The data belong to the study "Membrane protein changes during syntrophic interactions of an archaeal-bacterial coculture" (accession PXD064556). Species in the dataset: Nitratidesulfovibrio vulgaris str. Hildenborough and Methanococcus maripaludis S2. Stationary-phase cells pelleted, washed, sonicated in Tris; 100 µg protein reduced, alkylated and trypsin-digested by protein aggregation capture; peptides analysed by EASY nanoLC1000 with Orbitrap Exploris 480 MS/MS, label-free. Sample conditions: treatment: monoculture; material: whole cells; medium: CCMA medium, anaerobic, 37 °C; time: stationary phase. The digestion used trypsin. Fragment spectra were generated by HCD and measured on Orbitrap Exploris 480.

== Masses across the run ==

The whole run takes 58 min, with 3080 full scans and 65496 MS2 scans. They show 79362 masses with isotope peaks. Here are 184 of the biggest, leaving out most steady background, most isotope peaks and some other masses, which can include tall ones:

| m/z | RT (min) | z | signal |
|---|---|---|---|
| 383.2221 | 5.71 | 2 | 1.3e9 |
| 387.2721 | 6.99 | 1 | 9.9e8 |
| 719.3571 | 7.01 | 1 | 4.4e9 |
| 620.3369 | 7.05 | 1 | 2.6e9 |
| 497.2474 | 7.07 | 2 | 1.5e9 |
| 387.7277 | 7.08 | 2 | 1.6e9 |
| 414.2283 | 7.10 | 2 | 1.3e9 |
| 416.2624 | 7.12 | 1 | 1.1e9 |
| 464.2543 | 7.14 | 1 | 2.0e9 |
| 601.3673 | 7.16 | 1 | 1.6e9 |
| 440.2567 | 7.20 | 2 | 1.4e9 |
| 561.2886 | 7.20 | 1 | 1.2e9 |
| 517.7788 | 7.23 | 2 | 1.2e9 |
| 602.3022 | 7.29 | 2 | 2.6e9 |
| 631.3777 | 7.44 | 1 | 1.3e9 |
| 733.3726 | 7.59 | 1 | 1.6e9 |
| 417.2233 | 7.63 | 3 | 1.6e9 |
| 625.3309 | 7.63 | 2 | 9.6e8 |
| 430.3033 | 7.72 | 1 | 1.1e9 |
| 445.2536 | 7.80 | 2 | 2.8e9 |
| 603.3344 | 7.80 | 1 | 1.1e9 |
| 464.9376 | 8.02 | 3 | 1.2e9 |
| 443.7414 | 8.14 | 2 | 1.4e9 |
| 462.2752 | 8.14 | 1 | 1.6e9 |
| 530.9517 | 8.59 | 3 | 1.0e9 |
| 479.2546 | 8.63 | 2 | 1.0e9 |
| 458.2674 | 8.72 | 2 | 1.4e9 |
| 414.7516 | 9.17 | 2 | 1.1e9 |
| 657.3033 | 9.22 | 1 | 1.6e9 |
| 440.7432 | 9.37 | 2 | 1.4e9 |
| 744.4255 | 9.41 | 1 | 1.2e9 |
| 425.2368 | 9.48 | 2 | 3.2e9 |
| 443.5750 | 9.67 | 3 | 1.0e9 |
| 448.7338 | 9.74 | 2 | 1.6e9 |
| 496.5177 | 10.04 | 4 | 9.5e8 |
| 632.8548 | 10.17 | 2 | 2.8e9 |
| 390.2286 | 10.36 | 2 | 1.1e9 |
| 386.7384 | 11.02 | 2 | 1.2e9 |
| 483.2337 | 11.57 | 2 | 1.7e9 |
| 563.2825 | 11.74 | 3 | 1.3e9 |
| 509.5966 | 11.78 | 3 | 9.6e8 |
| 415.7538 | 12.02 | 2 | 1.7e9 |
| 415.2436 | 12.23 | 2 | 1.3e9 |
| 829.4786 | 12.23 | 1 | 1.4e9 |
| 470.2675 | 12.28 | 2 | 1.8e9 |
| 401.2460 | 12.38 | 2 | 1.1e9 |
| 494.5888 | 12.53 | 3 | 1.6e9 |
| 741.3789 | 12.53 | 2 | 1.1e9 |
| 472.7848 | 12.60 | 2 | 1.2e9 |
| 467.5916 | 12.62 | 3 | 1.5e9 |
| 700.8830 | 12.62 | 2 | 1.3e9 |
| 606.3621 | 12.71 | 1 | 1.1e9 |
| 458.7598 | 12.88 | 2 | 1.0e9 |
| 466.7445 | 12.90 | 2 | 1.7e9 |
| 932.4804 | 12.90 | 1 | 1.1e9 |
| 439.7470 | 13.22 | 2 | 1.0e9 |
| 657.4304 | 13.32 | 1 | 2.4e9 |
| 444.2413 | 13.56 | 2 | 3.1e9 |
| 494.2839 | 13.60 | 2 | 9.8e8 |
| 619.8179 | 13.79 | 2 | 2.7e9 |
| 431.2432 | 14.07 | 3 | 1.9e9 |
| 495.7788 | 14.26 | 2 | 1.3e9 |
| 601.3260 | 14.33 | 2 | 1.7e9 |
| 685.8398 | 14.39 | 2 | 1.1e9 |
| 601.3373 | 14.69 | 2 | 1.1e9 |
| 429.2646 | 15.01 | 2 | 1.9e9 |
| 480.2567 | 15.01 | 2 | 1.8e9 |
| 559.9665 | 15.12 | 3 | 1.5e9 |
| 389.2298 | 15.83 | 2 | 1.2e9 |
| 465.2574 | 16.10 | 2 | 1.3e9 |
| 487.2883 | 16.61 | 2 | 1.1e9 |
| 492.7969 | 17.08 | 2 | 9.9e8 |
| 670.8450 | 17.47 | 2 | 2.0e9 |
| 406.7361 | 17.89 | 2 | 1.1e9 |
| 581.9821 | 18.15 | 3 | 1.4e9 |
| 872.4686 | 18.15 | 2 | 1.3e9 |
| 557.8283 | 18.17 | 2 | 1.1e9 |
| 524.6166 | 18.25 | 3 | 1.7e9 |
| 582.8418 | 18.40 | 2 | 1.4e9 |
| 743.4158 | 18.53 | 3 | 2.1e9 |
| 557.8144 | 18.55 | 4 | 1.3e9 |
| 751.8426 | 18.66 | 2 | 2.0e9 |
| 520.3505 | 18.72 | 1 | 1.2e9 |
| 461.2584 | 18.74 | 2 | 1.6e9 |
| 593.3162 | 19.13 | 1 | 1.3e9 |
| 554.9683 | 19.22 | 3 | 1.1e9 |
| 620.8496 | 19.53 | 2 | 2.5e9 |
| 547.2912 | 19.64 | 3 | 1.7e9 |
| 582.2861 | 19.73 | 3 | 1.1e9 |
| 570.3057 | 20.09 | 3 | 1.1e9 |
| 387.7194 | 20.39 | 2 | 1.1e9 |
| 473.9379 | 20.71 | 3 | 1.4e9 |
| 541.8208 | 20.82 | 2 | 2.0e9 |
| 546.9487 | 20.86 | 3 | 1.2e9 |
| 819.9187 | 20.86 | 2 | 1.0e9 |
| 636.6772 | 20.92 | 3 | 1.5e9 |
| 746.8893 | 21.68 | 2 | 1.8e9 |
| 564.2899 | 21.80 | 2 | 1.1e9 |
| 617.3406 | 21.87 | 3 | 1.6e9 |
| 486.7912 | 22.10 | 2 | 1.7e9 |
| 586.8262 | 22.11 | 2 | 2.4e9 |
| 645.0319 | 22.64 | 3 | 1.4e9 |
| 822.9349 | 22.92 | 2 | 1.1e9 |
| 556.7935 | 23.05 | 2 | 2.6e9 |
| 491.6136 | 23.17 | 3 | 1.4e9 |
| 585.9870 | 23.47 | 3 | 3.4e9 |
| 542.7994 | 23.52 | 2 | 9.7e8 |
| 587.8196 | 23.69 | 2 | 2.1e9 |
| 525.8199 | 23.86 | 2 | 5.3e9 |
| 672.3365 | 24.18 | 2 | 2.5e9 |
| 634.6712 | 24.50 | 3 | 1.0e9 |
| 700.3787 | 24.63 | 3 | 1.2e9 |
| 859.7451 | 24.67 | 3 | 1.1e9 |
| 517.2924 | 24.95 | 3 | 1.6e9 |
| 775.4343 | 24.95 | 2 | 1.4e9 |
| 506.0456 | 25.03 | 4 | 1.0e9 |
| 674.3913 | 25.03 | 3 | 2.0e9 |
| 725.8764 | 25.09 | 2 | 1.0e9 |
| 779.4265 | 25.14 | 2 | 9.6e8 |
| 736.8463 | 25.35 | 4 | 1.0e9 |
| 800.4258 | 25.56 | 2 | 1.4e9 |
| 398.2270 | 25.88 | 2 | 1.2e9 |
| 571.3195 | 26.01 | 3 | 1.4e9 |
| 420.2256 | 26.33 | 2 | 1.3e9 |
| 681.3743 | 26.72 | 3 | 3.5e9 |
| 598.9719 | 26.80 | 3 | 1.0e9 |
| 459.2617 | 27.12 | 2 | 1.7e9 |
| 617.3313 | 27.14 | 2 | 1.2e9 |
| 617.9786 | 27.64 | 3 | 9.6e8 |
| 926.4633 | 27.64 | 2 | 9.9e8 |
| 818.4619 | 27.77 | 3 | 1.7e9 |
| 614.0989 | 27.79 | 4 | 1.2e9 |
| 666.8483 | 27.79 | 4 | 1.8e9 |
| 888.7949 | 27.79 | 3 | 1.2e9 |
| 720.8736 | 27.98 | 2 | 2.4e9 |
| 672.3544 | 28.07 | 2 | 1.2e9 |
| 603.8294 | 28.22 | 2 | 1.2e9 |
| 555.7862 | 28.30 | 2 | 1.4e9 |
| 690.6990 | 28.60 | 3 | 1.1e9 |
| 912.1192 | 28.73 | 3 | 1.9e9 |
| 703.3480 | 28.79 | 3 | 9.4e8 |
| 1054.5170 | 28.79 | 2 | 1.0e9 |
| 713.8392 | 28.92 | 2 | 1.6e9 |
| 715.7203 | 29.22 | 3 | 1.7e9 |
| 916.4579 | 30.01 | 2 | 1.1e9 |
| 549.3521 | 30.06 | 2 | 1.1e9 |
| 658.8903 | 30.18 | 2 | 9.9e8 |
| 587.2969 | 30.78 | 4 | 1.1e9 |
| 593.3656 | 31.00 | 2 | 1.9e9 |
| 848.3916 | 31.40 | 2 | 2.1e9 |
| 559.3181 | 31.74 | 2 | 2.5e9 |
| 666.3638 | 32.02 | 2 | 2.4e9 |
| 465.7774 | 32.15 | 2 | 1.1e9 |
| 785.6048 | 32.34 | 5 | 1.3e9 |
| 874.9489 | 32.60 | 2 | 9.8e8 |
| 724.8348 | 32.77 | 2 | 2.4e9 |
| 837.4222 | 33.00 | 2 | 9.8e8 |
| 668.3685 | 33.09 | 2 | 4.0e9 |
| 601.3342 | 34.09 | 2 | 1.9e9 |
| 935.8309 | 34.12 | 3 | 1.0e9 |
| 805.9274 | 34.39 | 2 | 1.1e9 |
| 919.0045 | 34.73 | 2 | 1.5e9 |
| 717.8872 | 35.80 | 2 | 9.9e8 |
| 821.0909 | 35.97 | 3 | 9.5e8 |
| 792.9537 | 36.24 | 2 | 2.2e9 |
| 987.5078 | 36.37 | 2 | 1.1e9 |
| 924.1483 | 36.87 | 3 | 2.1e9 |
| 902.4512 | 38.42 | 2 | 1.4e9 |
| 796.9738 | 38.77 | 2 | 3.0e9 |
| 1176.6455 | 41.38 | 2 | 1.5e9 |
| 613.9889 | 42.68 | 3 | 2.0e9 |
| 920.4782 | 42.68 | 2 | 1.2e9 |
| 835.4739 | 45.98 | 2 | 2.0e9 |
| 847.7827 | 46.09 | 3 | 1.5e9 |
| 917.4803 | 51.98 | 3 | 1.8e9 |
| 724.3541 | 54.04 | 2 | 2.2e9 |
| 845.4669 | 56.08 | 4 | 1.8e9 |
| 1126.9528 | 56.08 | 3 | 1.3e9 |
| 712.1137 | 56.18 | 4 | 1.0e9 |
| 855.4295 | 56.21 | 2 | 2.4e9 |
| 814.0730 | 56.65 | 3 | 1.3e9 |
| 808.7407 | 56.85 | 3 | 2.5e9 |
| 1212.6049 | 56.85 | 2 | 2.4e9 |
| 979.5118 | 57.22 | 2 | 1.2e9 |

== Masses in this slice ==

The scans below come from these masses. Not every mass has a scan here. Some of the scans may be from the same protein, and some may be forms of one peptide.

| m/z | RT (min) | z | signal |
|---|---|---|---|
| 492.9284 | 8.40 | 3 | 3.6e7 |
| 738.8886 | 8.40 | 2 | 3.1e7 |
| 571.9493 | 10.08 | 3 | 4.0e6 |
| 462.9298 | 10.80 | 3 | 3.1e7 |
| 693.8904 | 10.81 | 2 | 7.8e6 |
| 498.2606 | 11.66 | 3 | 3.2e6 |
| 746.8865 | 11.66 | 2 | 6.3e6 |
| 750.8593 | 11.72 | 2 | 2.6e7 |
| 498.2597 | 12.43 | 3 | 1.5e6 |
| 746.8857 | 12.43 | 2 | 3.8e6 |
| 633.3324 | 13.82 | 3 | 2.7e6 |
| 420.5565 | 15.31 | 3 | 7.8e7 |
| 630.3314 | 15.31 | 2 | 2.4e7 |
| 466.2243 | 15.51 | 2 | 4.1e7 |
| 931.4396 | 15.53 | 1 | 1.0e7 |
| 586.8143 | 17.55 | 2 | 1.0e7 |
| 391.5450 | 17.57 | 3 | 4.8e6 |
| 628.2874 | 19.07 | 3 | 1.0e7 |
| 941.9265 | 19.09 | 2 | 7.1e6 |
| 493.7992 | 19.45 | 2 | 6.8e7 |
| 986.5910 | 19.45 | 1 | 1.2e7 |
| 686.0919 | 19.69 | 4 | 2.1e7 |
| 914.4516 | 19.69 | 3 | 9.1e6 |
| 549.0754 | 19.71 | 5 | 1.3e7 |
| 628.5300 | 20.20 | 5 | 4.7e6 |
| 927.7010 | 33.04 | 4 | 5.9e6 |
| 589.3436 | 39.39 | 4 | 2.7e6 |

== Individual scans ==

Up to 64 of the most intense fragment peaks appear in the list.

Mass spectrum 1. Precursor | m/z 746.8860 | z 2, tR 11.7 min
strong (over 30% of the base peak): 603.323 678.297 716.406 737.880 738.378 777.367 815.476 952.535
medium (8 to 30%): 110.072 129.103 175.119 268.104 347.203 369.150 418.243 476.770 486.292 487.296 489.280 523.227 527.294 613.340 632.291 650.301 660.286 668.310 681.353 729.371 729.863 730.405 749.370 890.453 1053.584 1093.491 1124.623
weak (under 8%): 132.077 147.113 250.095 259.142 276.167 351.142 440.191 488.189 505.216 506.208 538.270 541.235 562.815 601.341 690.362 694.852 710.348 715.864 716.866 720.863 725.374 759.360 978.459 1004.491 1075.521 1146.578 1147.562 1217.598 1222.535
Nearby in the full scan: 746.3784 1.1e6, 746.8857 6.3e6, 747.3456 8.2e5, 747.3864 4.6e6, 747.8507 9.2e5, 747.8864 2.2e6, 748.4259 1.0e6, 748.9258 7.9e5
Peak identities:
m/z 175.119: y1
m/z 276.167: y2
m/z 347.203: y3
m/z 418.243: y4
m/z 489.280: y5
m/z 603.323: y6
m/z 716.406: y7
m/z 815.476: y8
m/z 952.535: y9
m/z 476.770: y9^2
m/z 1053.584: y10
m/z 527.294: y10^2
m/z 1124.623: y11
m/z 562.815: y11^2
m/z 613.340: y12^2
m/z 268.104: b2
m/z 369.150: b3
m/z 440.191: b4
m/z 541.235: b5
m/z 678.297: b6
m/z 777.367: b7
m/z 890.453: b8
m/z 1004.491: b9
m/z 1075.521: b10
m/z 538.270: b10^2
m/z 1146.578: b11
m/z 1217.598: b12
m/z 259.142: y2-17
m/z 681.353: y13-17^2
m/z 250.095: b2-18
m/z 351.142: b3-18
m/z 523.227: b5-18
m/z 660.286: b6-18
m/z 759.360: b7-18
m/z 650.301: a6
m/z 749.370: a7
m/z 737.880: parent-18^2
m/z 738.378: parent-17^2
m/z 110.072: imm. H
Peptide call: NH(ox)TATHVINAAATR
Reliability: likely, 75%
Source protein: Alanine--tRNA ligase (alaS, P61710), if the peptide is right

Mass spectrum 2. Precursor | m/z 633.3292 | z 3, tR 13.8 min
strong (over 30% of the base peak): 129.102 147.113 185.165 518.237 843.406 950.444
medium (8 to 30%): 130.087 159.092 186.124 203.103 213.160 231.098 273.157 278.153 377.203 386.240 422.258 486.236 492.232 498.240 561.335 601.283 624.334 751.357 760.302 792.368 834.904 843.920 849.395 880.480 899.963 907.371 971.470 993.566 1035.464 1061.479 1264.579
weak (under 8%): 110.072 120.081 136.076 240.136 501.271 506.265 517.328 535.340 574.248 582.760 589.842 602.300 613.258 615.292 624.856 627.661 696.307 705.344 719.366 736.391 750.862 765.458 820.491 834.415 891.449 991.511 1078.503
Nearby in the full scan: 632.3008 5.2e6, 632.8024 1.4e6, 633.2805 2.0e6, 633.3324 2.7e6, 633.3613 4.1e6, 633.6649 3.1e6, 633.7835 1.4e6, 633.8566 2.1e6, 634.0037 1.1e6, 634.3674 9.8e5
Peak identities:
m/z 147.113: y1
m/z 377.203: y3
m/z 492.232: y4
m/z 705.344: y6
m/z 792.368: y7
m/z 849.395: y8
m/z 950.444: y9
m/z 1078.503: y10
m/z 1264.579: y11
m/z 750.862: y13^2
m/z 843.406: y15^2
m/z 899.963: y16^2
m/z 213.160: b2
m/z 535.340: b5
m/z 820.491: b7
m/z 129.102: y1-18
m/z 130.087: y1-17
m/z 1061.479: y10-17
m/z 834.415: y15-18^2
m/z 834.904: y15-17^2
m/z 891.449: y16-17^2
m/z 517.328: b5-18
m/z 185.165: a2
m/z 627.661: parent-17^3
m/z 110.072: imm. H
m/z 159.092: imm. W
Peptide call: VLGKHVWQTGSNVDTEK
Reliability: very likely, 90%
Source protein: Alanine--tRNA ligase (alaS, P61710)
Another precursor seems to contribute: TEKFM(ox)DGYMK, 2+, precursor 633.28. Ions: b2 231.098, y2 278.153, y4 498.240, b4 506.265, y6 760.302, y7 907.371, y8 1035.464

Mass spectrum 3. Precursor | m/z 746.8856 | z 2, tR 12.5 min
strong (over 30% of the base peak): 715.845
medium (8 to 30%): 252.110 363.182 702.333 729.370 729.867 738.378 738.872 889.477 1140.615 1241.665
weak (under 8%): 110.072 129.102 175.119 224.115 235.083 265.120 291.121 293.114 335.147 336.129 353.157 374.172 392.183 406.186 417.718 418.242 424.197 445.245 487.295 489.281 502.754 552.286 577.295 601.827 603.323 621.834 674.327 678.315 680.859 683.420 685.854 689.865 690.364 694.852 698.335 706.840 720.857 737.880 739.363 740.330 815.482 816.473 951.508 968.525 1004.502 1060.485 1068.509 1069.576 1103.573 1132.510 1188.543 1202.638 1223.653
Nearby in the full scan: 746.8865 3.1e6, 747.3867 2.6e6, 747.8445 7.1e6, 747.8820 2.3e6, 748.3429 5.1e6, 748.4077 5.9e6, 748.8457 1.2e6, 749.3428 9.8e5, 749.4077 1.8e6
Peak identities:
m/z 175.119: y1
m/z 418.242: y4
m/z 489.281: y5
m/z 603.323: y6
m/z 815.482: y8
m/z 968.525: y9
m/z 1069.576: y10
m/z 1140.615: y11
m/z 1241.665: y12
m/z 689.865: y13^2
m/z 252.110: b2
m/z 353.157: b3
m/z 424.197: b4
m/z 1004.502: b9
m/z 502.754: b9^2
m/z 951.508: y9-17
m/z 1223.653: y12-18
m/z 680.859: y13-18^2
m/z 235.083: b2-17
m/z 335.147: b3-18
m/z 336.129: b3-17
m/z 406.186: b4-18
m/z 224.115: a2
m/z 737.880: parent-18^2
m/z 738.378: parent-17^2
m/z 110.072: imm. H
m/z 690.364: y13^2 iso1
Peptide call: NHTATH(ox)VINAAATR
Reliability: very likely, 90%
Source protein: Alanine--tRNA ligase (alaS, P61710)

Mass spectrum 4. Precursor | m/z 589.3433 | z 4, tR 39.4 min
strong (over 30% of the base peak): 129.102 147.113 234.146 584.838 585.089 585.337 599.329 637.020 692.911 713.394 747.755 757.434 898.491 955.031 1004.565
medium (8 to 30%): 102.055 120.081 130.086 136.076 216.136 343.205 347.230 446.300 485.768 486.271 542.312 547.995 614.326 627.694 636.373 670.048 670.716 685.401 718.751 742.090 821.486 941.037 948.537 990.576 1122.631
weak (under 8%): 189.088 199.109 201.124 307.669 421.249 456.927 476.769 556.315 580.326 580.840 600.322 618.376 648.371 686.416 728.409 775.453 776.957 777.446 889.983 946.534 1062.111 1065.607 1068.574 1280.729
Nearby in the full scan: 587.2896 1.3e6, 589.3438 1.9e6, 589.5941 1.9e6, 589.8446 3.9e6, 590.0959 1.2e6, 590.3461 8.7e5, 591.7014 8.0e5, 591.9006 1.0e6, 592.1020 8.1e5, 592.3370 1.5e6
Peak identities:
m/z 147.113: y1
m/z 234.146: y2
m/z 347.230: y3
m/z 446.300: y4
m/z 636.373: y11^2
m/z 692.911: y12^2
m/z 757.434: y13^2
m/z 821.486: y14^2
m/z 547.995: y14^3
m/z 718.751: y18^3
m/z 747.755: y19^3
m/z 201.124: b2
m/z 486.271: b4
m/z 614.326: b5
m/z 307.669: b5^2
m/z 713.394: b6
m/z 421.249: b7^2
m/z 485.768: b8^2
m/z 542.312: b9^2
m/z 456.927: b11^3
m/z 776.957: b13^2
m/z 556.315: b14^3
m/z 898.491: b15^2
m/z 599.329: b15^3
m/z 955.031: b16^2
m/z 637.020: b16^3
m/z 1004.565: b17^2
m/z 670.048: b17^3
m/z 129.102: y1-18
m/z 130.086: y1-17
m/z 216.136: y2-18
m/z 990.576: y17-18^2
m/z 476.769: b8-18^2
m/z 1065.607: b9-18
m/z 889.983: b15-17^2
m/z 946.534: b16-17^2
m/z 685.401: a6
m/z 584.838: parent-18^4
m/z 585.089: parent-17^4
m/z 102.055: imm. E
m/z 585.337: parent-17^4 iso1
Peptide call: ISREQVKEIERIANEIVLSK
Reliability: near certain, 99%
Source protein: Alanine--tRNA ligase (alaS, P61710)

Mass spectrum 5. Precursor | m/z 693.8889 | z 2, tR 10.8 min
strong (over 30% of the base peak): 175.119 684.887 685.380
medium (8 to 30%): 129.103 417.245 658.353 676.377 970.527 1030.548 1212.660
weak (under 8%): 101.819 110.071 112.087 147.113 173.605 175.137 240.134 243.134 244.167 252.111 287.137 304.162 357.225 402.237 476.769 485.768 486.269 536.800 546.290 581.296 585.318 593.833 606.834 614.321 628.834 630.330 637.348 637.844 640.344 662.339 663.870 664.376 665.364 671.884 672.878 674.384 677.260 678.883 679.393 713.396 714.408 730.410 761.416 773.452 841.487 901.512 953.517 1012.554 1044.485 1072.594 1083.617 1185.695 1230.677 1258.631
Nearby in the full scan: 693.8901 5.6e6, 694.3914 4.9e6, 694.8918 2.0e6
Relative to scan 4, the neutral mass is about 967.58 Da lighter. Shared peaks include that scan's b4, b5, b6 and b8^2.
Peak identities:
m/z 175.119: y1
m/z 304.162: y2
m/z 417.245: y3
m/z 546.290: y4
m/z 674.384: y5
m/z 773.452: y6
m/z 901.512: y7
m/z 1030.548: y8
m/z 593.833: y9^2
m/z 637.348: y10^2
m/z 357.225: b3
m/z 486.269: b4
m/z 614.321: b5
m/z 713.396: b6
m/z 841.487: b7
m/z 970.527: b8
m/z 485.768: b8^2
m/z 1083.617: b9
m/z 1212.660: b10
m/z 606.834: b10^2
m/z 287.137: y2-17
m/z 585.318: y9-17^2
m/z 628.834: y10-17^2
m/z 476.769: b8-18^2
m/z 684.887: parent-18^2
m/z 685.380: parent-17^2
m/z 243.134: EI internal
m/z 112.087: imm. R-17
m/z 637.844: y10^2 iso1
Peptide call: ISREQVKEIER
Reliability: near certain, 99%
Source protein: Alanine--tRNA ligase (alaS, P61710)

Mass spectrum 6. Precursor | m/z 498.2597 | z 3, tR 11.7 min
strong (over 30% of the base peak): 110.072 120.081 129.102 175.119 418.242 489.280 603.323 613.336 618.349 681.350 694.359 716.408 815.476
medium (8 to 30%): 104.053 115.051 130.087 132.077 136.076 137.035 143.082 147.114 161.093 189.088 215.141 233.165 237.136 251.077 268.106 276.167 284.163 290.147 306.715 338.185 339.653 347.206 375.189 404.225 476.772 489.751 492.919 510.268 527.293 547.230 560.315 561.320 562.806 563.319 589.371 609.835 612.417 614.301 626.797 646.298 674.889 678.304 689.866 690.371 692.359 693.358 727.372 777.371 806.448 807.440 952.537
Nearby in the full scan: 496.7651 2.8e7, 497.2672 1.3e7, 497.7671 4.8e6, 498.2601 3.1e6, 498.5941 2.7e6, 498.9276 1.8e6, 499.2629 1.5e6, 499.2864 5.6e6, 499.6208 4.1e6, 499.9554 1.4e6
The same neutral mass as scan 3, at another charge. A modification may sit on another residue here, which would move the fragments between the two sites. Shared peaks include that scan's y1, y4, y5, y6, y8 and y13^2.
Peak identities:
m/z 175.119: y1
m/z 276.167: y2
m/z 347.206: y3
m/z 418.242: y4
m/z 489.280: y5
m/z 603.323: y6
m/z 716.408: y7
m/z 815.476: y8
m/z 952.537: y9
m/z 476.772: y9^2
m/z 527.293: y10^2
m/z 613.336: y12^2
m/z 689.866: y13^2
m/z 268.106: b2
m/z 678.304: b6
m/z 339.653: b6^2
m/z 777.371: b7
m/z 681.350: y13-17^2
m/z 251.077: b2-17
m/z 143.082: AA internal
m/z 237.136: HV internal
m/z 338.185: THV internal
m/z 110.072: imm. H
m/z 690.371: y13^2 iso1
Peptide call: NH(ox)TATHVINAAATR
Reliability: very likely, 90%
Source protein: Alanine--tRNA ligase (alaS, P61710)

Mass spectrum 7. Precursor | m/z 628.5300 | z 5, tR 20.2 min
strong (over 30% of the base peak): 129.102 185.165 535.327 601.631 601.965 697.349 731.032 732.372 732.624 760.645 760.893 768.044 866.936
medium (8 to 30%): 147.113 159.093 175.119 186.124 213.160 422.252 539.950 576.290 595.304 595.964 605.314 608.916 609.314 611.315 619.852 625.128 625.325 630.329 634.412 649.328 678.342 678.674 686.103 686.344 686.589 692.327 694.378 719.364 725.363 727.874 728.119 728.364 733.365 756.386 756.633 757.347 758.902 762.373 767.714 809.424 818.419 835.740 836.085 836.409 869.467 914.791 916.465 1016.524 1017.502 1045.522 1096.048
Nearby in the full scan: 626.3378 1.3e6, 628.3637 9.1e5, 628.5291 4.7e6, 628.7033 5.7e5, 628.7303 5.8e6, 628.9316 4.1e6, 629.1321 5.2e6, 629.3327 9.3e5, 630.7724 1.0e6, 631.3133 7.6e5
Peak identities:
m/z 175.119: y1
m/z 818.419: y6
m/z 630.329: y10^2
m/z 694.378: y11^2
m/z 758.902: y12^2
m/z 809.424: y13^2
m/z 539.950: y13^3
m/z 866.936: y14^2
m/z 916.465: y15^2
m/z 611.315: y15^3
m/z 649.328: y16^3
m/z 678.342: y17^3
m/z 1045.522: y18^2
m/z 697.349: y18^3
m/z 1096.048: y19^2
m/z 731.032: y19^3
m/z 835.740: y21^3
m/z 213.160: b2
m/z 634.412: b6
m/z 185.165: a2
m/z 625.128: parent-17^5
m/z 422.252: GKHV internal
m/z 159.093: imm. W
m/z 625.325: parent-17^5 iso1
m/z 678.674: y17^3 iso1
Peptide call: VLGKHVWQTGSNVDTEKGRLDITHYER
Reliability: near certain, 99%
Source protein: Alanine--tRNA ligase (alaS, P61710)

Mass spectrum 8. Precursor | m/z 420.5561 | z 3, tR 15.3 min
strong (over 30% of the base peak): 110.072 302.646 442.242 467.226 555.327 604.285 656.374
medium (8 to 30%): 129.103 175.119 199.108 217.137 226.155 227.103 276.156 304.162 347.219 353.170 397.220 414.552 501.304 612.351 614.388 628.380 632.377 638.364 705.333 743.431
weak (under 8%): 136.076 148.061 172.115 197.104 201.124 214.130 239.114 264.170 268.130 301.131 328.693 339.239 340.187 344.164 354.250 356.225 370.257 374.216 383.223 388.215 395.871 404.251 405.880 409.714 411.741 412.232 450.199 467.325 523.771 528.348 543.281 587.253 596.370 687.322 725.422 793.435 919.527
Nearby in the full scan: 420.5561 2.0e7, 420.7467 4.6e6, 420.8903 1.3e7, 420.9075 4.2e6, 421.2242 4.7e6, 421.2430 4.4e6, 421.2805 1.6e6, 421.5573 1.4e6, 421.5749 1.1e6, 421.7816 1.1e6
Peak identities:
m/z 175.119: y1
m/z 304.162: y2
m/z 467.226: y3
m/z 604.285: y4
m/z 302.646: y4^2
m/z 705.333: y5
m/z 353.170: y5^2
m/z 409.714: y6^2
m/z 523.771: y8^2
m/z 214.130: b2
m/z 442.242: b4
m/z 555.327: b5
m/z 656.374: b6
m/z 328.693: b6^2
m/z 793.435: b7
m/z 397.220: b7^2
m/z 450.199: y3-17
m/z 587.253: y4-17
m/z 687.322: y5-18
m/z 344.164: y5-18^2
m/z 197.104: b2-17
m/z 638.364: b6-18
m/z 388.215: b7-18^2
m/z 628.380: a6
m/z 414.552: parent-18^3
m/z 239.114: TH internal
m/z 301.131: HY internal
m/z 110.072: imm. H
m/z 136.076: imm. Y
Peptide call: GRLDITHYER
Reliability: near certain, 99%
Source protein: Alanine--tRNA ligase (alaS, P61710)

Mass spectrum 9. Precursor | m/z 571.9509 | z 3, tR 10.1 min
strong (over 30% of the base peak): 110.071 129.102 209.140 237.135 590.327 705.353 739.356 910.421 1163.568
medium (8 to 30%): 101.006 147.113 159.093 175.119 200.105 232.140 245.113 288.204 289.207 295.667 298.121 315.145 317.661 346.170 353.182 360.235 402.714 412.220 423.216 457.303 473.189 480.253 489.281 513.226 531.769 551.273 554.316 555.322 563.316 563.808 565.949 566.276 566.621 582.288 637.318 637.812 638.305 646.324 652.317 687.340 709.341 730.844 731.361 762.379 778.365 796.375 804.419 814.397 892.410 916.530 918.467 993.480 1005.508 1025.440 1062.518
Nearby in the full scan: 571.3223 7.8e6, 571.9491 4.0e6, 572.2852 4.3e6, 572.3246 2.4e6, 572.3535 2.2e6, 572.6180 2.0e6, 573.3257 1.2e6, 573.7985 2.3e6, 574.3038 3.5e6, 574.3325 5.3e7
Peak identities:
m/z 175.119: y1
m/z 232.140: y2
m/z 360.235: y3
m/z 489.281: y4
m/z 590.327: y5
m/z 295.667: y5^2
m/z 705.353: y6
m/z 353.182: y6^2
m/z 804.419: y7
m/z 402.714: y7^2
m/z 918.467: y8
m/z 1005.508: y9
m/z 1062.518: y10
m/z 531.769: y10^2
m/z 1163.568: y11
m/z 582.288: y11^2
m/z 646.324: y12^2
m/z 739.356: y13^2
m/z 237.135: b2
m/z 423.216: b3
m/z 551.273: b4
m/z 652.317: b5
m/z 709.341: b6
m/z 796.375: b7
m/z 910.421: b8
m/z 687.340: y6-18
m/z 637.318: y12-18^2
m/z 637.812: y12-17^2
m/z 730.844: y13-17^2
m/z 317.661: b5-18^2
m/z 346.170: b6-18^2
m/z 778.365: b7-18
m/z 892.410: b8-18
m/z 209.140: a2
m/z 565.949: parent-18^3
m/z 566.276: parent-17^3
m/z 315.145: WQ internal
m/z 110.071: imm. H
m/z 159.093: imm. W
Peptide call: HVWQTGSNVDTEKGR
Reliability: near certain, 99%
Source protein: Alanine--tRNA ligase (alaS, P61710)

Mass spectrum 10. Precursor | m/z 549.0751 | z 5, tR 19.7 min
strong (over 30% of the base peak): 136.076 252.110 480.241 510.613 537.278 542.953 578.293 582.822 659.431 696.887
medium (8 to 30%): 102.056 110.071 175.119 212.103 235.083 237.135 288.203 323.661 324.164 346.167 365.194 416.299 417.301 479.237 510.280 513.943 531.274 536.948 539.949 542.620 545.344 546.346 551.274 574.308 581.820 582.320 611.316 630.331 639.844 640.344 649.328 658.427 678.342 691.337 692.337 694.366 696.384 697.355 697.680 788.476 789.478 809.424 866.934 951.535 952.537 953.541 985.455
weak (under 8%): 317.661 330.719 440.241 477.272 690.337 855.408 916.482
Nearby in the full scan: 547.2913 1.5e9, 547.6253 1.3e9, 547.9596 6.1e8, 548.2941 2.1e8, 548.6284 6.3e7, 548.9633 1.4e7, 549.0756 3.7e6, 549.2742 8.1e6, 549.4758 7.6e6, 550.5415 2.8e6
Against scan 7, the neutral mass is about 397.27 Da lighter. The peaks in common include scan 7's y10^2, y13^2, y13^3, y14^2, y15^3, y16^3, y17^3 and y18^3. Moved by the same mass: scan 7's b6 to 237.135 (b2 here).
Peak identities:
m/z 175.119: y1
m/z 630.331: y10^2
m/z 809.424: y13^2
m/z 539.949: y13^3
m/z 866.934: y14^2
m/z 578.293: y14^3
m/z 611.316: y15^3
m/z 649.328: y16^3
m/z 678.342: y17^3
m/z 697.355: y18^3
m/z 237.135: b2
m/z 551.274: b4
m/z 317.661: b5-18^2
m/z 691.337: b6-18
m/z 346.167: b6-18^2
m/z 102.056: imm. E
m/z 110.071: imm. H
m/z 136.076: imm. Y
Peptide call: HVWQTGSNVDTEKGRLDITHYER
Reliability: near certain, 99%
Source protein: Alanine--tRNA ligase (alaS, P61710)

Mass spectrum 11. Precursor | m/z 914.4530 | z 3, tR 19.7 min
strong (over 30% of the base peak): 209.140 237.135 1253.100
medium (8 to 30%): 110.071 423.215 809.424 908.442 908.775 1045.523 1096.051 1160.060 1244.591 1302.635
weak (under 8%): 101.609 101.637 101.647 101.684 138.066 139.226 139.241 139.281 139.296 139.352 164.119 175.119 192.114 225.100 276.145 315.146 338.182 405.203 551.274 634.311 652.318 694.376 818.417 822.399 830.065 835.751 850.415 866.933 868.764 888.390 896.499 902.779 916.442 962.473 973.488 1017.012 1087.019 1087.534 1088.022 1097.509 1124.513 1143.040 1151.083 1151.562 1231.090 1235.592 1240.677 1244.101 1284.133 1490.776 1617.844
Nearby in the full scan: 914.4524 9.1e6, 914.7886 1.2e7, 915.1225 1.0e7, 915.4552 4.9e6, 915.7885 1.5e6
The same neutral mass as scan 10, at another charge and at about the same time. The peaks in common include that scan's b2, b4, y1, y13^2 and y14^2.
Peak identities:
m/z 175.119: y1
m/z 818.417: y6
m/z 694.376: y11^2
m/z 1617.844: y13
m/z 809.424: y13^2
m/z 866.933: y14^2
m/z 973.488: y16^2
m/z 1017.012: y17^2
m/z 1045.523: y18^2
m/z 1096.051: y19^2
m/z 1160.060: y20^2
m/z 1253.100: y21^2
m/z 1302.635: y22^2
m/z 868.764: y22^3
m/z 237.135: b2
m/z 423.215: b3
m/z 551.274: b4
m/z 276.145: b4^2
m/z 652.318: b5
m/z 1124.513: b10
m/z 962.473: b17^2
m/z 1284.133: b22^2
m/z 1087.019: y19-18^2
m/z 1087.534: y19-17^2
m/z 1151.083: y20-18^2
m/z 1151.562: y20-17^2
m/z 1244.101: y21-18^2
m/z 1244.591: y21-17^2
m/z 405.203: b3-18
m/z 634.311: b5-18
m/z 209.140: a2
m/z 908.442: parent-18^3
m/z 908.775: parent-17^3
m/z 315.146: WQ internal
m/z 110.071: imm. H
Peptide call: HVWQTGSNVDTEKGRLDITHYER
Reliability: near certain, 99%
Source protein: Alanine--tRNA ligase (alaS, P61710)

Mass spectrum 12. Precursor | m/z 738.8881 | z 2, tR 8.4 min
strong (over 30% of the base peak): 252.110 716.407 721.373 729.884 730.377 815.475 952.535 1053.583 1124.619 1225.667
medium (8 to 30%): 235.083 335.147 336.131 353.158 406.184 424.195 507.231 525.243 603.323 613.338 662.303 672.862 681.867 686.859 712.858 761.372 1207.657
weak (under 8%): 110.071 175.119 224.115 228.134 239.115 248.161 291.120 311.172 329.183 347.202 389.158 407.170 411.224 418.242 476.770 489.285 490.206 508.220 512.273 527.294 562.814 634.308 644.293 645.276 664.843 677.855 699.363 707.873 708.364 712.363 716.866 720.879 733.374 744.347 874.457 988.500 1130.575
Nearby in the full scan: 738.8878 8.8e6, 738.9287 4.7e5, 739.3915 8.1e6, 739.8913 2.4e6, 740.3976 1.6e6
Compared with scan 3, the neutral mass is about 15.99 Da lighter. Recurring here: scan 3's b2, b3, b4, y1, y4, y6 and y8. Moved by the same mass: that scan's b9 to 988.500, y9 to 952.535, y10 to 1053.583, y11 to 1124.619, y12 to 1225.667.
Peak identities:
m/z 175.119: y1
m/z 347.202: y3
m/z 418.242: y4
m/z 603.323: y6
m/z 716.407: y7
m/z 815.475: y8
m/z 952.535: y9
m/z 476.770: y9^2
m/z 1053.583: y10
m/z 527.294: y10^2
m/z 1124.619: y11
m/z 562.814: y11^2
m/z 1225.667: y12
m/z 613.338: y12^2
m/z 681.867: y13^2
m/z 252.110: b2
m/z 353.158: b3
m/z 424.195: b4
m/z 525.243: b5
m/z 662.303: b6
m/z 761.372: b7
m/z 874.457: b8
m/z 988.500: b9
m/z 1130.575: b11
m/z 1207.657: y12-18
m/z 672.862: y13-18^2
m/z 235.083: b2-17
m/z 335.147: b3-18
m/z 336.131: b3-17
m/z 406.184: b4-18
m/z 407.170: b4-17
m/z 507.231: b5-18
m/z 508.220: b5-17
m/z 644.293: b6-18
m/z 645.276: b6-17
m/z 744.347: b7-17
m/z 224.115: a2
m/z 634.308: a6
m/z 733.374: a7
m/z 729.884: parent-18^2
m/z 730.377: parent-17^2
m/z 228.134: IN internal
m/z 239.115: HT internal
m/z 110.071: imm. H
Peptide call: NHTATHVINAAATR
Reliability: near certain, 99%
Source protein: Alanine--tRNA ligase (alaS, P61710)

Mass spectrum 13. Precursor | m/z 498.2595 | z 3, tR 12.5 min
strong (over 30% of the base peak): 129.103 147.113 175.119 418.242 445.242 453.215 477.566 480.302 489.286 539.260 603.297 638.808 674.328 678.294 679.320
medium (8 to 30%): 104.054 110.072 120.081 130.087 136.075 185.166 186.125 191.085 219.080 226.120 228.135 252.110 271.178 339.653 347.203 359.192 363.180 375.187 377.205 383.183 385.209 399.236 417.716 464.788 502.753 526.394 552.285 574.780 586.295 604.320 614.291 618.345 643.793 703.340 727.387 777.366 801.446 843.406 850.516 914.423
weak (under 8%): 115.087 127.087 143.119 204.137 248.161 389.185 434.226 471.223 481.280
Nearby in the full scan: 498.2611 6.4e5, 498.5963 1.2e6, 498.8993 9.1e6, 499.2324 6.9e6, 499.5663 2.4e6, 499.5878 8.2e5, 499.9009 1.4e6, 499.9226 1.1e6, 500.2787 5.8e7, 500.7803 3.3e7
Same neutral mass as scan 3, at another charge and at about the same time. Recurring here: that scan's b2, b9^2, y1, y4 and y5.
Peak identities:
m/z 175.119: y1
m/z 347.203: y3
m/z 418.242: y4
m/z 489.286: y5
m/z 252.110: b2
m/z 678.294: b6
m/z 339.653: b6^2
m/z 777.366: b7
m/z 389.185: b7^2
m/z 502.753: b9^2
m/z 586.295: y6-17
m/z 399.236: y8-18^2
m/z 110.072: imm. H
Peptide call: NHTATH(ox)VINAAATR
Reliability: likely, 70%
Source protein: Alanine--tRNA ligase (alaS, P61710), if the peptide is right

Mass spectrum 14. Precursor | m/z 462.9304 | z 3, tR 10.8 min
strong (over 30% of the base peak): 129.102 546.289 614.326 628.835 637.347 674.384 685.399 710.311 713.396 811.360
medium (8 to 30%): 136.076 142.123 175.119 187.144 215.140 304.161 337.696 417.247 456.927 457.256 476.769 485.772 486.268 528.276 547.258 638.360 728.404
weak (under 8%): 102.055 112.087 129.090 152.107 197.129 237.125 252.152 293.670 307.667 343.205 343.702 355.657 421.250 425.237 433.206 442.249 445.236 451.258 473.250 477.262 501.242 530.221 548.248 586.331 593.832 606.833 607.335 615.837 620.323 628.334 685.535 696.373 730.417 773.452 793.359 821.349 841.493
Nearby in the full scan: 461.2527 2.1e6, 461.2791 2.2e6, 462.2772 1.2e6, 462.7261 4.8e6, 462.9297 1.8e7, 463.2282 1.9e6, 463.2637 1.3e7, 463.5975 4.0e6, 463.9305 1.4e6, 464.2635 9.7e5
The same neutral mass as scan 5, at another charge and at about the same time. The peaks in common include scan 5's y1, y2, y3, y4, y5, y6, y9^2 and y10^2.
Peak identities:
m/z 175.119: y1
m/z 304.161: y2
m/z 417.247: y3
m/z 546.289: y4
m/z 674.384: y5
m/z 337.696: y5^2
m/z 773.452: y6
m/z 451.258: y7^2
m/z 593.832: y9^2
m/z 637.347: y10^2
m/z 425.237: y10^3
m/z 486.268: b4
m/z 614.326: b5
m/z 307.667: b5^2
m/z 713.396: b6
m/z 841.493: b7
m/z 421.250: b7^2
m/z 485.772: b8^2
m/z 606.833: b10^2
m/z 528.276: y4-18
m/z 442.249: y7-18^2
m/z 628.835: y10-17^2
m/z 696.373: b6-17
m/z 476.769: b8-18^2
m/z 477.262: b8-17^2
m/z 586.331: a5
m/z 685.399: a6
m/z 456.927: parent-18^3
m/z 457.256: parent-17^3
m/z 501.242: SREQ internal
m/z 102.055: imm. E
m/z 112.087: imm. R-17
m/z 607.335: b10^2 iso1
Peptide call: ISREQVKEIER
Reliability: near certain, 99%
Source protein: Alanine--tRNA ligase (alaS, P61710)

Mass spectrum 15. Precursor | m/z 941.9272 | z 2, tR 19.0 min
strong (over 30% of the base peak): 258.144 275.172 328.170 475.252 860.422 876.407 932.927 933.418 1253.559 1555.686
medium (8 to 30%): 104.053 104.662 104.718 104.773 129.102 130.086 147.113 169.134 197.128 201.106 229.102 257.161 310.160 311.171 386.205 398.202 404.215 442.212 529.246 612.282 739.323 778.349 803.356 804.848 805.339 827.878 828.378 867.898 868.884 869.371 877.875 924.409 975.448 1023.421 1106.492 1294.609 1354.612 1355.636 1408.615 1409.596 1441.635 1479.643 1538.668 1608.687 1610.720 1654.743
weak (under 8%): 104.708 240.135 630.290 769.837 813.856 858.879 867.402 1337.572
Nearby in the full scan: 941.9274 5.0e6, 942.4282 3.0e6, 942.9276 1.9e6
Peak identities:
m/z 147.113: y1
m/z 275.172: y2
m/z 404.215: y3
m/z 475.252: y4
m/z 860.422: y7
m/z 975.448: y8
m/z 1106.492: y9
m/z 1253.559: y10
m/z 1354.612: y11
m/z 1441.635: y12
m/z 1555.686: y13
m/z 778.349: y13^2
m/z 1654.743: y14
m/z 827.878: y14^2
m/z 876.407: y15^2
m/z 229.102: b2
m/z 328.170: b3
m/z 442.212: b4
m/z 529.246: b5
m/z 630.290: b6
m/z 1023.421: b9
m/z 1408.615: b12
m/z 1479.643: b13
m/z 1608.687: b14
m/z 804.848: b14^2
m/z 868.884: b15^2
m/z 129.102: y1-18
m/z 130.086: y1-17
m/z 257.161: y2-18
m/z 258.144: y2-17
m/z 386.205: y3-18
m/z 1337.572: y11-17
m/z 1538.668: y13-17
m/z 769.837: y13-17^2
m/z 867.402: y15-18^2
m/z 867.898: y15-17^2
m/z 310.160: b3-18
m/z 612.282: b6-18
m/z 201.106: a2
m/z 932.927: parent-18^2
m/z 933.418: parent-17^2
m/z 169.134: PV-28 internal
m/z 197.128: PV internal
m/z 311.171: PVN internal
m/z 398.202: PVNS internal
m/z 104.053: imm. M
m/z 828.378: y14^2 iso1
Peptide call: MPVNSTFMDRNDAEQK
Reliability: near certain, 99%
Source protein: Alanine--tRNA ligase (alaS, P61710)

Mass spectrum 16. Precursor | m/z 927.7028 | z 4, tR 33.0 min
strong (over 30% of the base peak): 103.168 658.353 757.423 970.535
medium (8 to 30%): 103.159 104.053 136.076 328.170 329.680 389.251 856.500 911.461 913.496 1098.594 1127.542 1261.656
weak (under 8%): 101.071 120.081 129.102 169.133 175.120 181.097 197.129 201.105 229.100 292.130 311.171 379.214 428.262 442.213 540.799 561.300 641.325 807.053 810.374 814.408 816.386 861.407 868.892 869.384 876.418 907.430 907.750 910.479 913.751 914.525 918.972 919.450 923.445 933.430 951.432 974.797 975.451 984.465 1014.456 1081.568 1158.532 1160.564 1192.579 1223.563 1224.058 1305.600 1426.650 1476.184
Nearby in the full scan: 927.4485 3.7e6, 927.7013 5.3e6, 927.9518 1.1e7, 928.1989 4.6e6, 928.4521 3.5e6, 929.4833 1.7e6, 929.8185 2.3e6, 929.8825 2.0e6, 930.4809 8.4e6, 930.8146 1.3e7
Peak identities:
m/z 175.120: y1
m/z 389.251: y3
m/z 561.300: y5
m/z 658.353: y6
m/z 329.680: y6^2
m/z 757.423: y7
m/z 379.214: y7^2
m/z 970.535: y10
m/z 1098.594: y11
m/z 1261.656: y12
m/z 1192.579: y32^3
m/z 229.100: b2
m/z 328.170: b3
m/z 442.213: b4
m/z 1014.456: b17^2
m/z 1223.563: b21^2
m/z 641.325: y6-17
m/z 1081.568: y11-17
m/z 540.799: y11-18^2
m/z 201.105: a2
m/z 169.133: PV-28 internal
m/z 197.129: PV internal
m/z 292.130: YQ internal
m/z 311.171: PVN internal
m/z 101.071: imm. Q
m/z 104.053: imm. M
m/z 120.081: imm. F
m/z 136.076: imm. Y
m/z 1224.058: b21^2 iso1
Peptide call: MPVNSTFMDRNDAEQKYGFTIYQGGVVPGDTLR isolated at M+1
Reliability: likely, 65%
Close rivals: MPVNSTFMDRN(deam)DAEQKYGFTIYQGGVVPGDTLR (long shot, 20%)
Deamidation and a 13C precursor both add about 1 Da.
Source protein: Alanine--tRNA ligase (alaS, P61710), if the peptide is right

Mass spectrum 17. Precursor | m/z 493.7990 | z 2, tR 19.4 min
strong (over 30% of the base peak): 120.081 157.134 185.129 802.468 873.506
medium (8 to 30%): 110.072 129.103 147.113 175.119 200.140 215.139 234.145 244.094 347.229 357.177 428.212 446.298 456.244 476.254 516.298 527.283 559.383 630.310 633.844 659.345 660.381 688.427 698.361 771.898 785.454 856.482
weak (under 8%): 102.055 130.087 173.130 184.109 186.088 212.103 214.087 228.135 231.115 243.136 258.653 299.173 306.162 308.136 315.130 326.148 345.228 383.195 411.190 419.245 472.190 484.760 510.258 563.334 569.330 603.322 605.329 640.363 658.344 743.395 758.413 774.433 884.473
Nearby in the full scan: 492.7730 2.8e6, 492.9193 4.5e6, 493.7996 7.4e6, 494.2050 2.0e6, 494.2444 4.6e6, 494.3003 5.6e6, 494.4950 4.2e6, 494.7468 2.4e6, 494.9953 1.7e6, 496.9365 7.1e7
Against scan 4, this peptide measures about 1367.76 Da lighter. The peaks in common include scan 4's y1, y2, y3 and y4.
Peak identities:
m/z 147.113: y1
m/z 234.145: y2
m/z 347.229: y3
m/z 446.298: y4
m/z 559.383: y5
m/z 688.427: y6
m/z 802.468: y7
m/z 873.506: y8
m/z 185.129: b2
m/z 299.173: b3
m/z 428.212: b4
m/z 640.363: b6
m/z 129.103: y1-18
m/z 130.087: y1-17
m/z 215.139: y4-17^2
m/z 856.482: y8-17
m/z 411.190: b4-17
m/z 157.134: a2
m/z 186.088: AN internal
m/z 243.136: EI internal
m/z 244.094: NE internal
m/z 315.130: ANE internal
m/z 357.177: NEI internal
m/z 456.244: NEIV internal
m/z 102.055: imm. E
Peptide call: IANEIVLSK
Reliability: near certain, 99%
Source protein: Alanine--tRNA ligase (alaS, P61710)

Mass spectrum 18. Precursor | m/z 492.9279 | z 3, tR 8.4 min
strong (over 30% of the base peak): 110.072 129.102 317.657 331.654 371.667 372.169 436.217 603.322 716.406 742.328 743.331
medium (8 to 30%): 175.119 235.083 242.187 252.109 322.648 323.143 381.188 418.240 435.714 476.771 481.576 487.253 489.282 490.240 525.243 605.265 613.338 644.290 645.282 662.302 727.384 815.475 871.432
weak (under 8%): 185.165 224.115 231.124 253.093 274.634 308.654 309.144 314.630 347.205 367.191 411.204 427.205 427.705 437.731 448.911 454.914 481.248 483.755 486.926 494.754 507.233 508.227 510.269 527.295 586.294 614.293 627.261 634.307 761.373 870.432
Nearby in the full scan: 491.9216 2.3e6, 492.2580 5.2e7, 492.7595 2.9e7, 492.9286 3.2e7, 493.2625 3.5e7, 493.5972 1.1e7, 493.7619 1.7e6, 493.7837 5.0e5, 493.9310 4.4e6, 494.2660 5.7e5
Same neutral mass as scan 12, at another charge and at about the same time. Shared peaks include scan 12's y3, y4, y6, y7, y8, y9^2, y10^2 and y12^2.
Peak identities:
m/z 175.119: y1
m/z 347.205: y3
m/z 418.240: y4
m/z 489.282: y5
m/z 603.322: y6
m/z 716.406: y7
m/z 815.475: y8
m/z 476.771: y9^2
m/z 527.295: y10^2
m/z 613.338: y12^2
m/z 454.914: y13^3
m/z 252.109: b2
m/z 525.243: b5
m/z 662.302: b6
m/z 331.654: b6^2
m/z 761.373: b7
m/z 381.188: b7^2
m/z 437.731: b8^2
m/z 494.754: b9^2
m/z 586.294: y6-17
m/z 235.083: b2-17
m/z 507.233: b5-18
m/z 644.290: b6-18
m/z 645.282: b6-17
m/z 322.648: b6-18^2
m/z 323.143: b6-17^2
m/z 224.115: a2
m/z 634.307: a6
m/z 486.926: parent-18^3
m/z 487.253: parent-17^3
m/z 110.072: imm. H
Peptide call: NHTATHVINAAATR
Reliability: near certain, 99%
Source protein: Alanine--tRNA ligase (alaS, P61710)

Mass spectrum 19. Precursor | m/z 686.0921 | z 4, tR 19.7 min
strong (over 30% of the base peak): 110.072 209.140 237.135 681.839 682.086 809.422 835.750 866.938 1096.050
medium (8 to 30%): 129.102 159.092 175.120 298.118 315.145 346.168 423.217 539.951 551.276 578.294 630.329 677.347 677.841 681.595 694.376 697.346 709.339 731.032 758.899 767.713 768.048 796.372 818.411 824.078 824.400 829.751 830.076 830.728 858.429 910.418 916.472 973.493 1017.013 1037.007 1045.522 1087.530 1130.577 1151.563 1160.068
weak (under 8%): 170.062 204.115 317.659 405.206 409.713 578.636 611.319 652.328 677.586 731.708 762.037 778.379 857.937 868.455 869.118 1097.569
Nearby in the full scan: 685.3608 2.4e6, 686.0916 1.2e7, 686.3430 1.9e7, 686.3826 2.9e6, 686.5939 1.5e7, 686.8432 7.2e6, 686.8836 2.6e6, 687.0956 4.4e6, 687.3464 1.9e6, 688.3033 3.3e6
Same neutral mass as scan 10, in a different charge state and at about the same time. Shared peaks include scan 10's y1, y10^2, y13^2, y13^3, y14^2, y14^3, y15^3 and y18^3.
Peak identities:
m/z 175.120: y1
m/z 818.411: y6
m/z 409.713: y6^2
m/z 630.329: y10^2
m/z 694.376: y11^2
m/z 758.899: y12^2
m/z 809.422: y13^2
m/z 539.951: y13^3
m/z 866.938: y14^2
m/z 578.294: y14^3
m/z 916.472: y15^2
m/z 611.319: y15^3
m/z 973.493: y16^2
m/z 1017.013: y17^2
m/z 1045.522: y18^2
m/z 697.346: y18^3
m/z 1096.050: y19^2
m/z 731.032: y19^3
m/z 1160.068: y20^2
m/z 835.750: y21^3
m/z 237.135: b2
m/z 423.217: b3
m/z 551.276: b4
m/z 652.328: b5
m/z 709.339: b6
m/z 796.372: b7
m/z 910.418: b8
m/z 857.937: y14-18^2
m/z 858.429: y14-17^2
m/z 1037.007: y18-17^2
m/z 1087.530: y19-17^2
m/z 1151.563: y20-17^2
m/z 405.206: b3-18
m/z 317.659: b5-18^2
m/z 346.168: b6-18^2
m/z 209.140: a2
m/z 681.595: parent-18^4
m/z 681.839: parent-17^4
m/z 315.145: WQ internal
m/z 110.072: imm. H
m/z 159.092: imm. W
m/z 682.086: parent-17^4 iso1
Peptide call: HVWQTGSNVDTEKGRLDITHYER
Reliability: near certain, 99%
Source protein: Alanine--tRNA ligase (alaS, P61710)

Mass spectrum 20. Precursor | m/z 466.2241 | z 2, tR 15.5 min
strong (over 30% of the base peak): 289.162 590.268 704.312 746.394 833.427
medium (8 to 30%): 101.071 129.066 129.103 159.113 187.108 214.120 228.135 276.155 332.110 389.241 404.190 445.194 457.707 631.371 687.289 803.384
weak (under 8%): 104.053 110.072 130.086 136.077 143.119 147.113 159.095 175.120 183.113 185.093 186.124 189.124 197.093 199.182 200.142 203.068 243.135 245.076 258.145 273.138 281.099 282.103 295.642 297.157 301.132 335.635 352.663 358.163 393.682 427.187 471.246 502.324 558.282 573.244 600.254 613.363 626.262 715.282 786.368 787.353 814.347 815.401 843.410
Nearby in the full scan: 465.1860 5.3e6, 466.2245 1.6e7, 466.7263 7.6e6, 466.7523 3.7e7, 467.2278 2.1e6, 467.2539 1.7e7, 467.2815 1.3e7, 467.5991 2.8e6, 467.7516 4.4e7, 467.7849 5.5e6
Peak identities:
m/z 175.120: y1
m/z 289.162: y2
m/z 404.190: y3
m/z 590.268: y4
m/z 295.642: y4^2
m/z 704.312: y5
m/z 352.663: y5^2
m/z 803.384: y6
m/z 129.066: b2
m/z 228.135: b3
m/z 573.244: y4-17
m/z 687.289: y5-17
m/z 393.682: y6-17^2
m/z 626.262: b6-17
m/z 101.071: a2
m/z 200.142: a3
m/z 457.707: parent-17^2
m/z 186.124: VN-28 internal
m/z 214.120: VN internal
m/z 273.138: NW-28 internal
m/z 301.132: NW internal
m/z 159.095: imm. W
Peptide call: GAVNWDNR
Reliability: near certain, 99%
Source protein: Alanine--tRNA ligase (alaS, P61710)
Another precursor seems to contribute: VSDELIEK, 2+, precursor 466.75. Ions: y1 147.113, b2 187.108, y2 276.155, y3 389.241, y4 502.324, y5 631.371, y6 746.394, y7 833.427

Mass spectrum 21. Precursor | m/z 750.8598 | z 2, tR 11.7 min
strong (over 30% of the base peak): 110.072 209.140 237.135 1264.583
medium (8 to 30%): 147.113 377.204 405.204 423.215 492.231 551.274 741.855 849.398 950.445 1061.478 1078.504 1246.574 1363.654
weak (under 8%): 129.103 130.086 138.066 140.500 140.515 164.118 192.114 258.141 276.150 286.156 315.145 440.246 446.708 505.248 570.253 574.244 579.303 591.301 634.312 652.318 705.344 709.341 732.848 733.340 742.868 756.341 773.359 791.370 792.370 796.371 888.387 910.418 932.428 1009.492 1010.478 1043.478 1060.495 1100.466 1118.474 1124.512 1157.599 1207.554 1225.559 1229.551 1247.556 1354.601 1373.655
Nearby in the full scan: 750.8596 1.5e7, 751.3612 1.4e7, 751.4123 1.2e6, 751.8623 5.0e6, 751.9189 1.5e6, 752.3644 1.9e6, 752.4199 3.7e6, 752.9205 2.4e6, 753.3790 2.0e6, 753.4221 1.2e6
Against scan 9, this peptide measures about 213.13 Da lighter. Shared peaks include scan 9's b2, b3, b4, b5, b6, b7 and b8. Shifted by that mass: scan 9's y3 to 147.113 (y1 here), y5 to 377.204 (y3 here), y6 to 492.231 (y4 here), y7 to 591.301 (y5 here), y8 to 705.344 (y6 here).
Peak identities:
m/z 147.113: y1
m/z 377.204: y3
m/z 492.231: y4
m/z 591.301: y5
m/z 705.344: y6
m/z 792.370: y7
m/z 849.398: y8
m/z 950.445: y9
m/z 1078.504: y10
m/z 1264.583: y11
m/z 1363.654: y12
m/z 237.135: b2
m/z 423.215: b3
m/z 551.274: b4
m/z 652.318: b5
m/z 709.341: b6
m/z 796.371: b7
m/z 910.418: b8
m/z 1009.492: b9
m/z 505.248: b9^2
m/z 1124.512: b10
m/z 1225.559: b11
m/z 1354.601: b12
m/z 129.103: y1-18
m/z 130.086: y1-17
m/z 258.141: y2-18
m/z 932.428: y9-18
m/z 1060.495: y10-18
m/z 1061.478: y10-17
m/z 1246.574: y11-18
m/z 1247.556: y11-17
m/z 405.204: b3-18
m/z 634.312: b5-18
m/z 446.708: b8-18^2
m/z 1207.554: b11-18
m/z 209.140: a2
m/z 741.855: parent-18^2
m/z 286.156: VW internal
m/z 315.145: WQ internal
m/z 110.072: imm. H
Peptide call: HVWQTGSNVDTEK
Reliability: near certain, 99%
Source protein: Alanine--tRNA ligase (alaS, P61710)

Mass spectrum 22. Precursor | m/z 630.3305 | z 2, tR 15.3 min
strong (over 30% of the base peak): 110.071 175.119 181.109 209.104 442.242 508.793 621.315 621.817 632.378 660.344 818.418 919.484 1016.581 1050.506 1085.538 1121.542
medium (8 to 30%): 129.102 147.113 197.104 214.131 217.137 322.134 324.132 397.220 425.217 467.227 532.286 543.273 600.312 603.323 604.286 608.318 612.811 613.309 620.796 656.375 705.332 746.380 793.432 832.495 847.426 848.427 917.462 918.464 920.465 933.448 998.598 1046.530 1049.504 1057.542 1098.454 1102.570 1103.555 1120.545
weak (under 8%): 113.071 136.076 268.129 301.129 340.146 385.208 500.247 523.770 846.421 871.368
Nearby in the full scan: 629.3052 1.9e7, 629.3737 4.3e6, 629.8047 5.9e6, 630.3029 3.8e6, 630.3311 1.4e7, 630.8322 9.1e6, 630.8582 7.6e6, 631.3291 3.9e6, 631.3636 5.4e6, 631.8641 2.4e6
The same neutral mass as scan 8, at another charge and at about the same time. Shared peaks include that scan's b6, b7, b7^2, y1, y3, y4, y5 and y8^2.
Peak identities:
m/z 175.119: y1
m/z 467.227: y3
m/z 604.286: y4
m/z 705.332: y5
m/z 818.418: y6
m/z 933.448: y7
m/z 1046.530: y8
m/z 523.770: y8^2
m/z 214.131: b2
m/z 442.242: b4
m/z 656.375: b6
m/z 793.432: b7
m/z 397.220: b7^2
m/z 1085.538: b9
m/z 543.273: b9^2
m/z 197.104: b2-17
m/z 425.217: b4-17
m/z 1057.542: a9
m/z 621.817: parent-17^2
m/z 110.071: imm. H
m/z 136.076: imm. Y
Peptide call: GRLDITHYER
Reliability: near certain, 99%
Source protein: Alanine--tRNA ligase (alaS, P61710)

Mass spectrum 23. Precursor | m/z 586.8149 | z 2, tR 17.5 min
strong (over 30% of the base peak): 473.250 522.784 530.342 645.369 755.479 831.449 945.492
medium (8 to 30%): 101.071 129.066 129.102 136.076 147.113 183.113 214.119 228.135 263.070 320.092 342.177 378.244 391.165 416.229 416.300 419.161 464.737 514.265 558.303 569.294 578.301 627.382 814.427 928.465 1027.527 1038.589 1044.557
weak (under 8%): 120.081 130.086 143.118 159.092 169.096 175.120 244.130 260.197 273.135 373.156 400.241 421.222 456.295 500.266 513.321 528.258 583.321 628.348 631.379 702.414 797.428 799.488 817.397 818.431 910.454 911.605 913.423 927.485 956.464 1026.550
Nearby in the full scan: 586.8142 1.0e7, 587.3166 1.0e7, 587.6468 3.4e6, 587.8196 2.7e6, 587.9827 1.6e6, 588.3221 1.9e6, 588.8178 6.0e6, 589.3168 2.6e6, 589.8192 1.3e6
Relative to scan 20, the neutral mass is about 241.18 Da heavier. Recurring here: scan 20's b2 and b3. Shifted by that mass, divided by the ion's charge: that scan's y1 to 416.300 (y3 here), y2 to 530.342 (y4 here), y3 to 645.369 (y5 here), y4 to 831.449 (y6 here), y4^2 to 416.229 (y6^2 here).
Peak identities:
m/z 147.113: y1
m/z 260.197: y2
m/z 416.300: y3
m/z 530.342: y4
m/z 645.369: y5
m/z 831.449: y6
m/z 416.229: y6^2
m/z 945.492: y7
m/z 473.250: y7^2
m/z 1044.557: y8
m/z 522.784: y8^2
m/z 558.303: y9^2
m/z 129.066: b2
m/z 228.135: b3
m/z 342.177: b4
m/z 528.258: b5
m/z 913.423: b8
m/z 129.102: y1-18
m/z 130.086: y1-17
m/z 513.321: y4-17
m/z 628.348: y5-17
m/z 814.427: y6-17
m/z 927.485: y7-18
m/z 928.465: y7-17
m/z 464.737: y7-17^2
m/z 1026.550: y8-18
m/z 1027.527: y8-17
m/z 514.265: y8-17^2
m/z 101.071: a2
m/z 500.266: a5
m/z 578.301: parent-17^2
m/z 214.119: VN internal
m/z 159.092: imm. W
Peptide call: GAVNWDNRLK
Reliability: near certain, 99%
Source protein: Alanine--tRNA ligase (alaS, P61710)

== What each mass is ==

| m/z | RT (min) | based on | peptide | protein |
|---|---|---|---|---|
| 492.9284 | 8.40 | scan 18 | NHTATHVINAAATR | alaS |
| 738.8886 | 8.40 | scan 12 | NHTATHVINAAATR | alaS |
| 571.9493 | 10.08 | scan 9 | HVWQTGSNVDTEKGR | alaS |
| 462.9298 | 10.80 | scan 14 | ISREQVKEIER | alaS |
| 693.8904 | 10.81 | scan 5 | ISREQVKEIER | alaS |
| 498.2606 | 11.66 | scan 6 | NH(ox)TATHVINAAATR | alaS |
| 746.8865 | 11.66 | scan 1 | NH(ox)TATHVINAAATR (uncertain) | alaS, if the peptide is right |
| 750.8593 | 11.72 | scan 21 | HVWQTGSNVDTEK | alaS |
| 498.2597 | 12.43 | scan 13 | NHTATH(ox)VINAAATR (uncertain) | alaS, if the peptide is right |
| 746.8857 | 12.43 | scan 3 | NHTATH(ox)VINAAATR | alaS |
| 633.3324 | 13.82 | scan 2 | VLGKHVWQTGSNVDTEK | alaS |
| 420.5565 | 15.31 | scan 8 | GRLDITHYER | alaS |
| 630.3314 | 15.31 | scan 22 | GRLDITHYER | alaS |
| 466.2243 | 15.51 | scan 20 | GAVNWDNR | alaS |
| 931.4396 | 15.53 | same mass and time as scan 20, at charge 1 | GAVNWDNR | alaS |
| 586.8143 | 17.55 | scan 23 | GAVNWDNRLK | alaS |
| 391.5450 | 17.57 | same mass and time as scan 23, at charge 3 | GAVNWDNRLK | alaS |
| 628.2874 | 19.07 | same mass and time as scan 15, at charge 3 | MPVNSTFMDRNDAEQK | alaS |
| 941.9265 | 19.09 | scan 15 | MPVNSTFMDRNDAEQK | alaS |
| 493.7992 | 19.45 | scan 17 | IANEIVLSK | alaS |
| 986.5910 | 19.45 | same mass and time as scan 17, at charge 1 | IANEIVLSK | alaS |
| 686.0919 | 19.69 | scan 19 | HVWQTGSNVDTEKGRLDITHYER | alaS |
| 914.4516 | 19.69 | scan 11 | HVWQTGSNVDTEKGRLDITHYER | alaS |
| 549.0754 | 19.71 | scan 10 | HVWQTGSNVDTEKGRLDITHYER | alaS |
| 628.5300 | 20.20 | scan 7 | VLGKHVWQTGSNVDTEKGRLDITHYER | alaS |
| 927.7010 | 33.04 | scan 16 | MPVNSTFMDRNDAEQKYGFTIYQGGVVPGDTLR isolated at M+1 (uncertain) | alaS, if the peptide is right |
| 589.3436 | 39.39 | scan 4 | ISREQVKEIERIANEIVLSK | alaS |

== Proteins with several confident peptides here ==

- Scans 2, 3, 4, 5, 6, 7, 8, 9, 10, 11, 12, 14, 15, 17, 18, 19, 20, 21, 22 and 23: 13 peptides of Alanine--tRNA ligase (alaS, P61710). These scans cover residues 582-591 and 595-671 of its 892 residues. Scans 1, 13 and 16 may belong here too.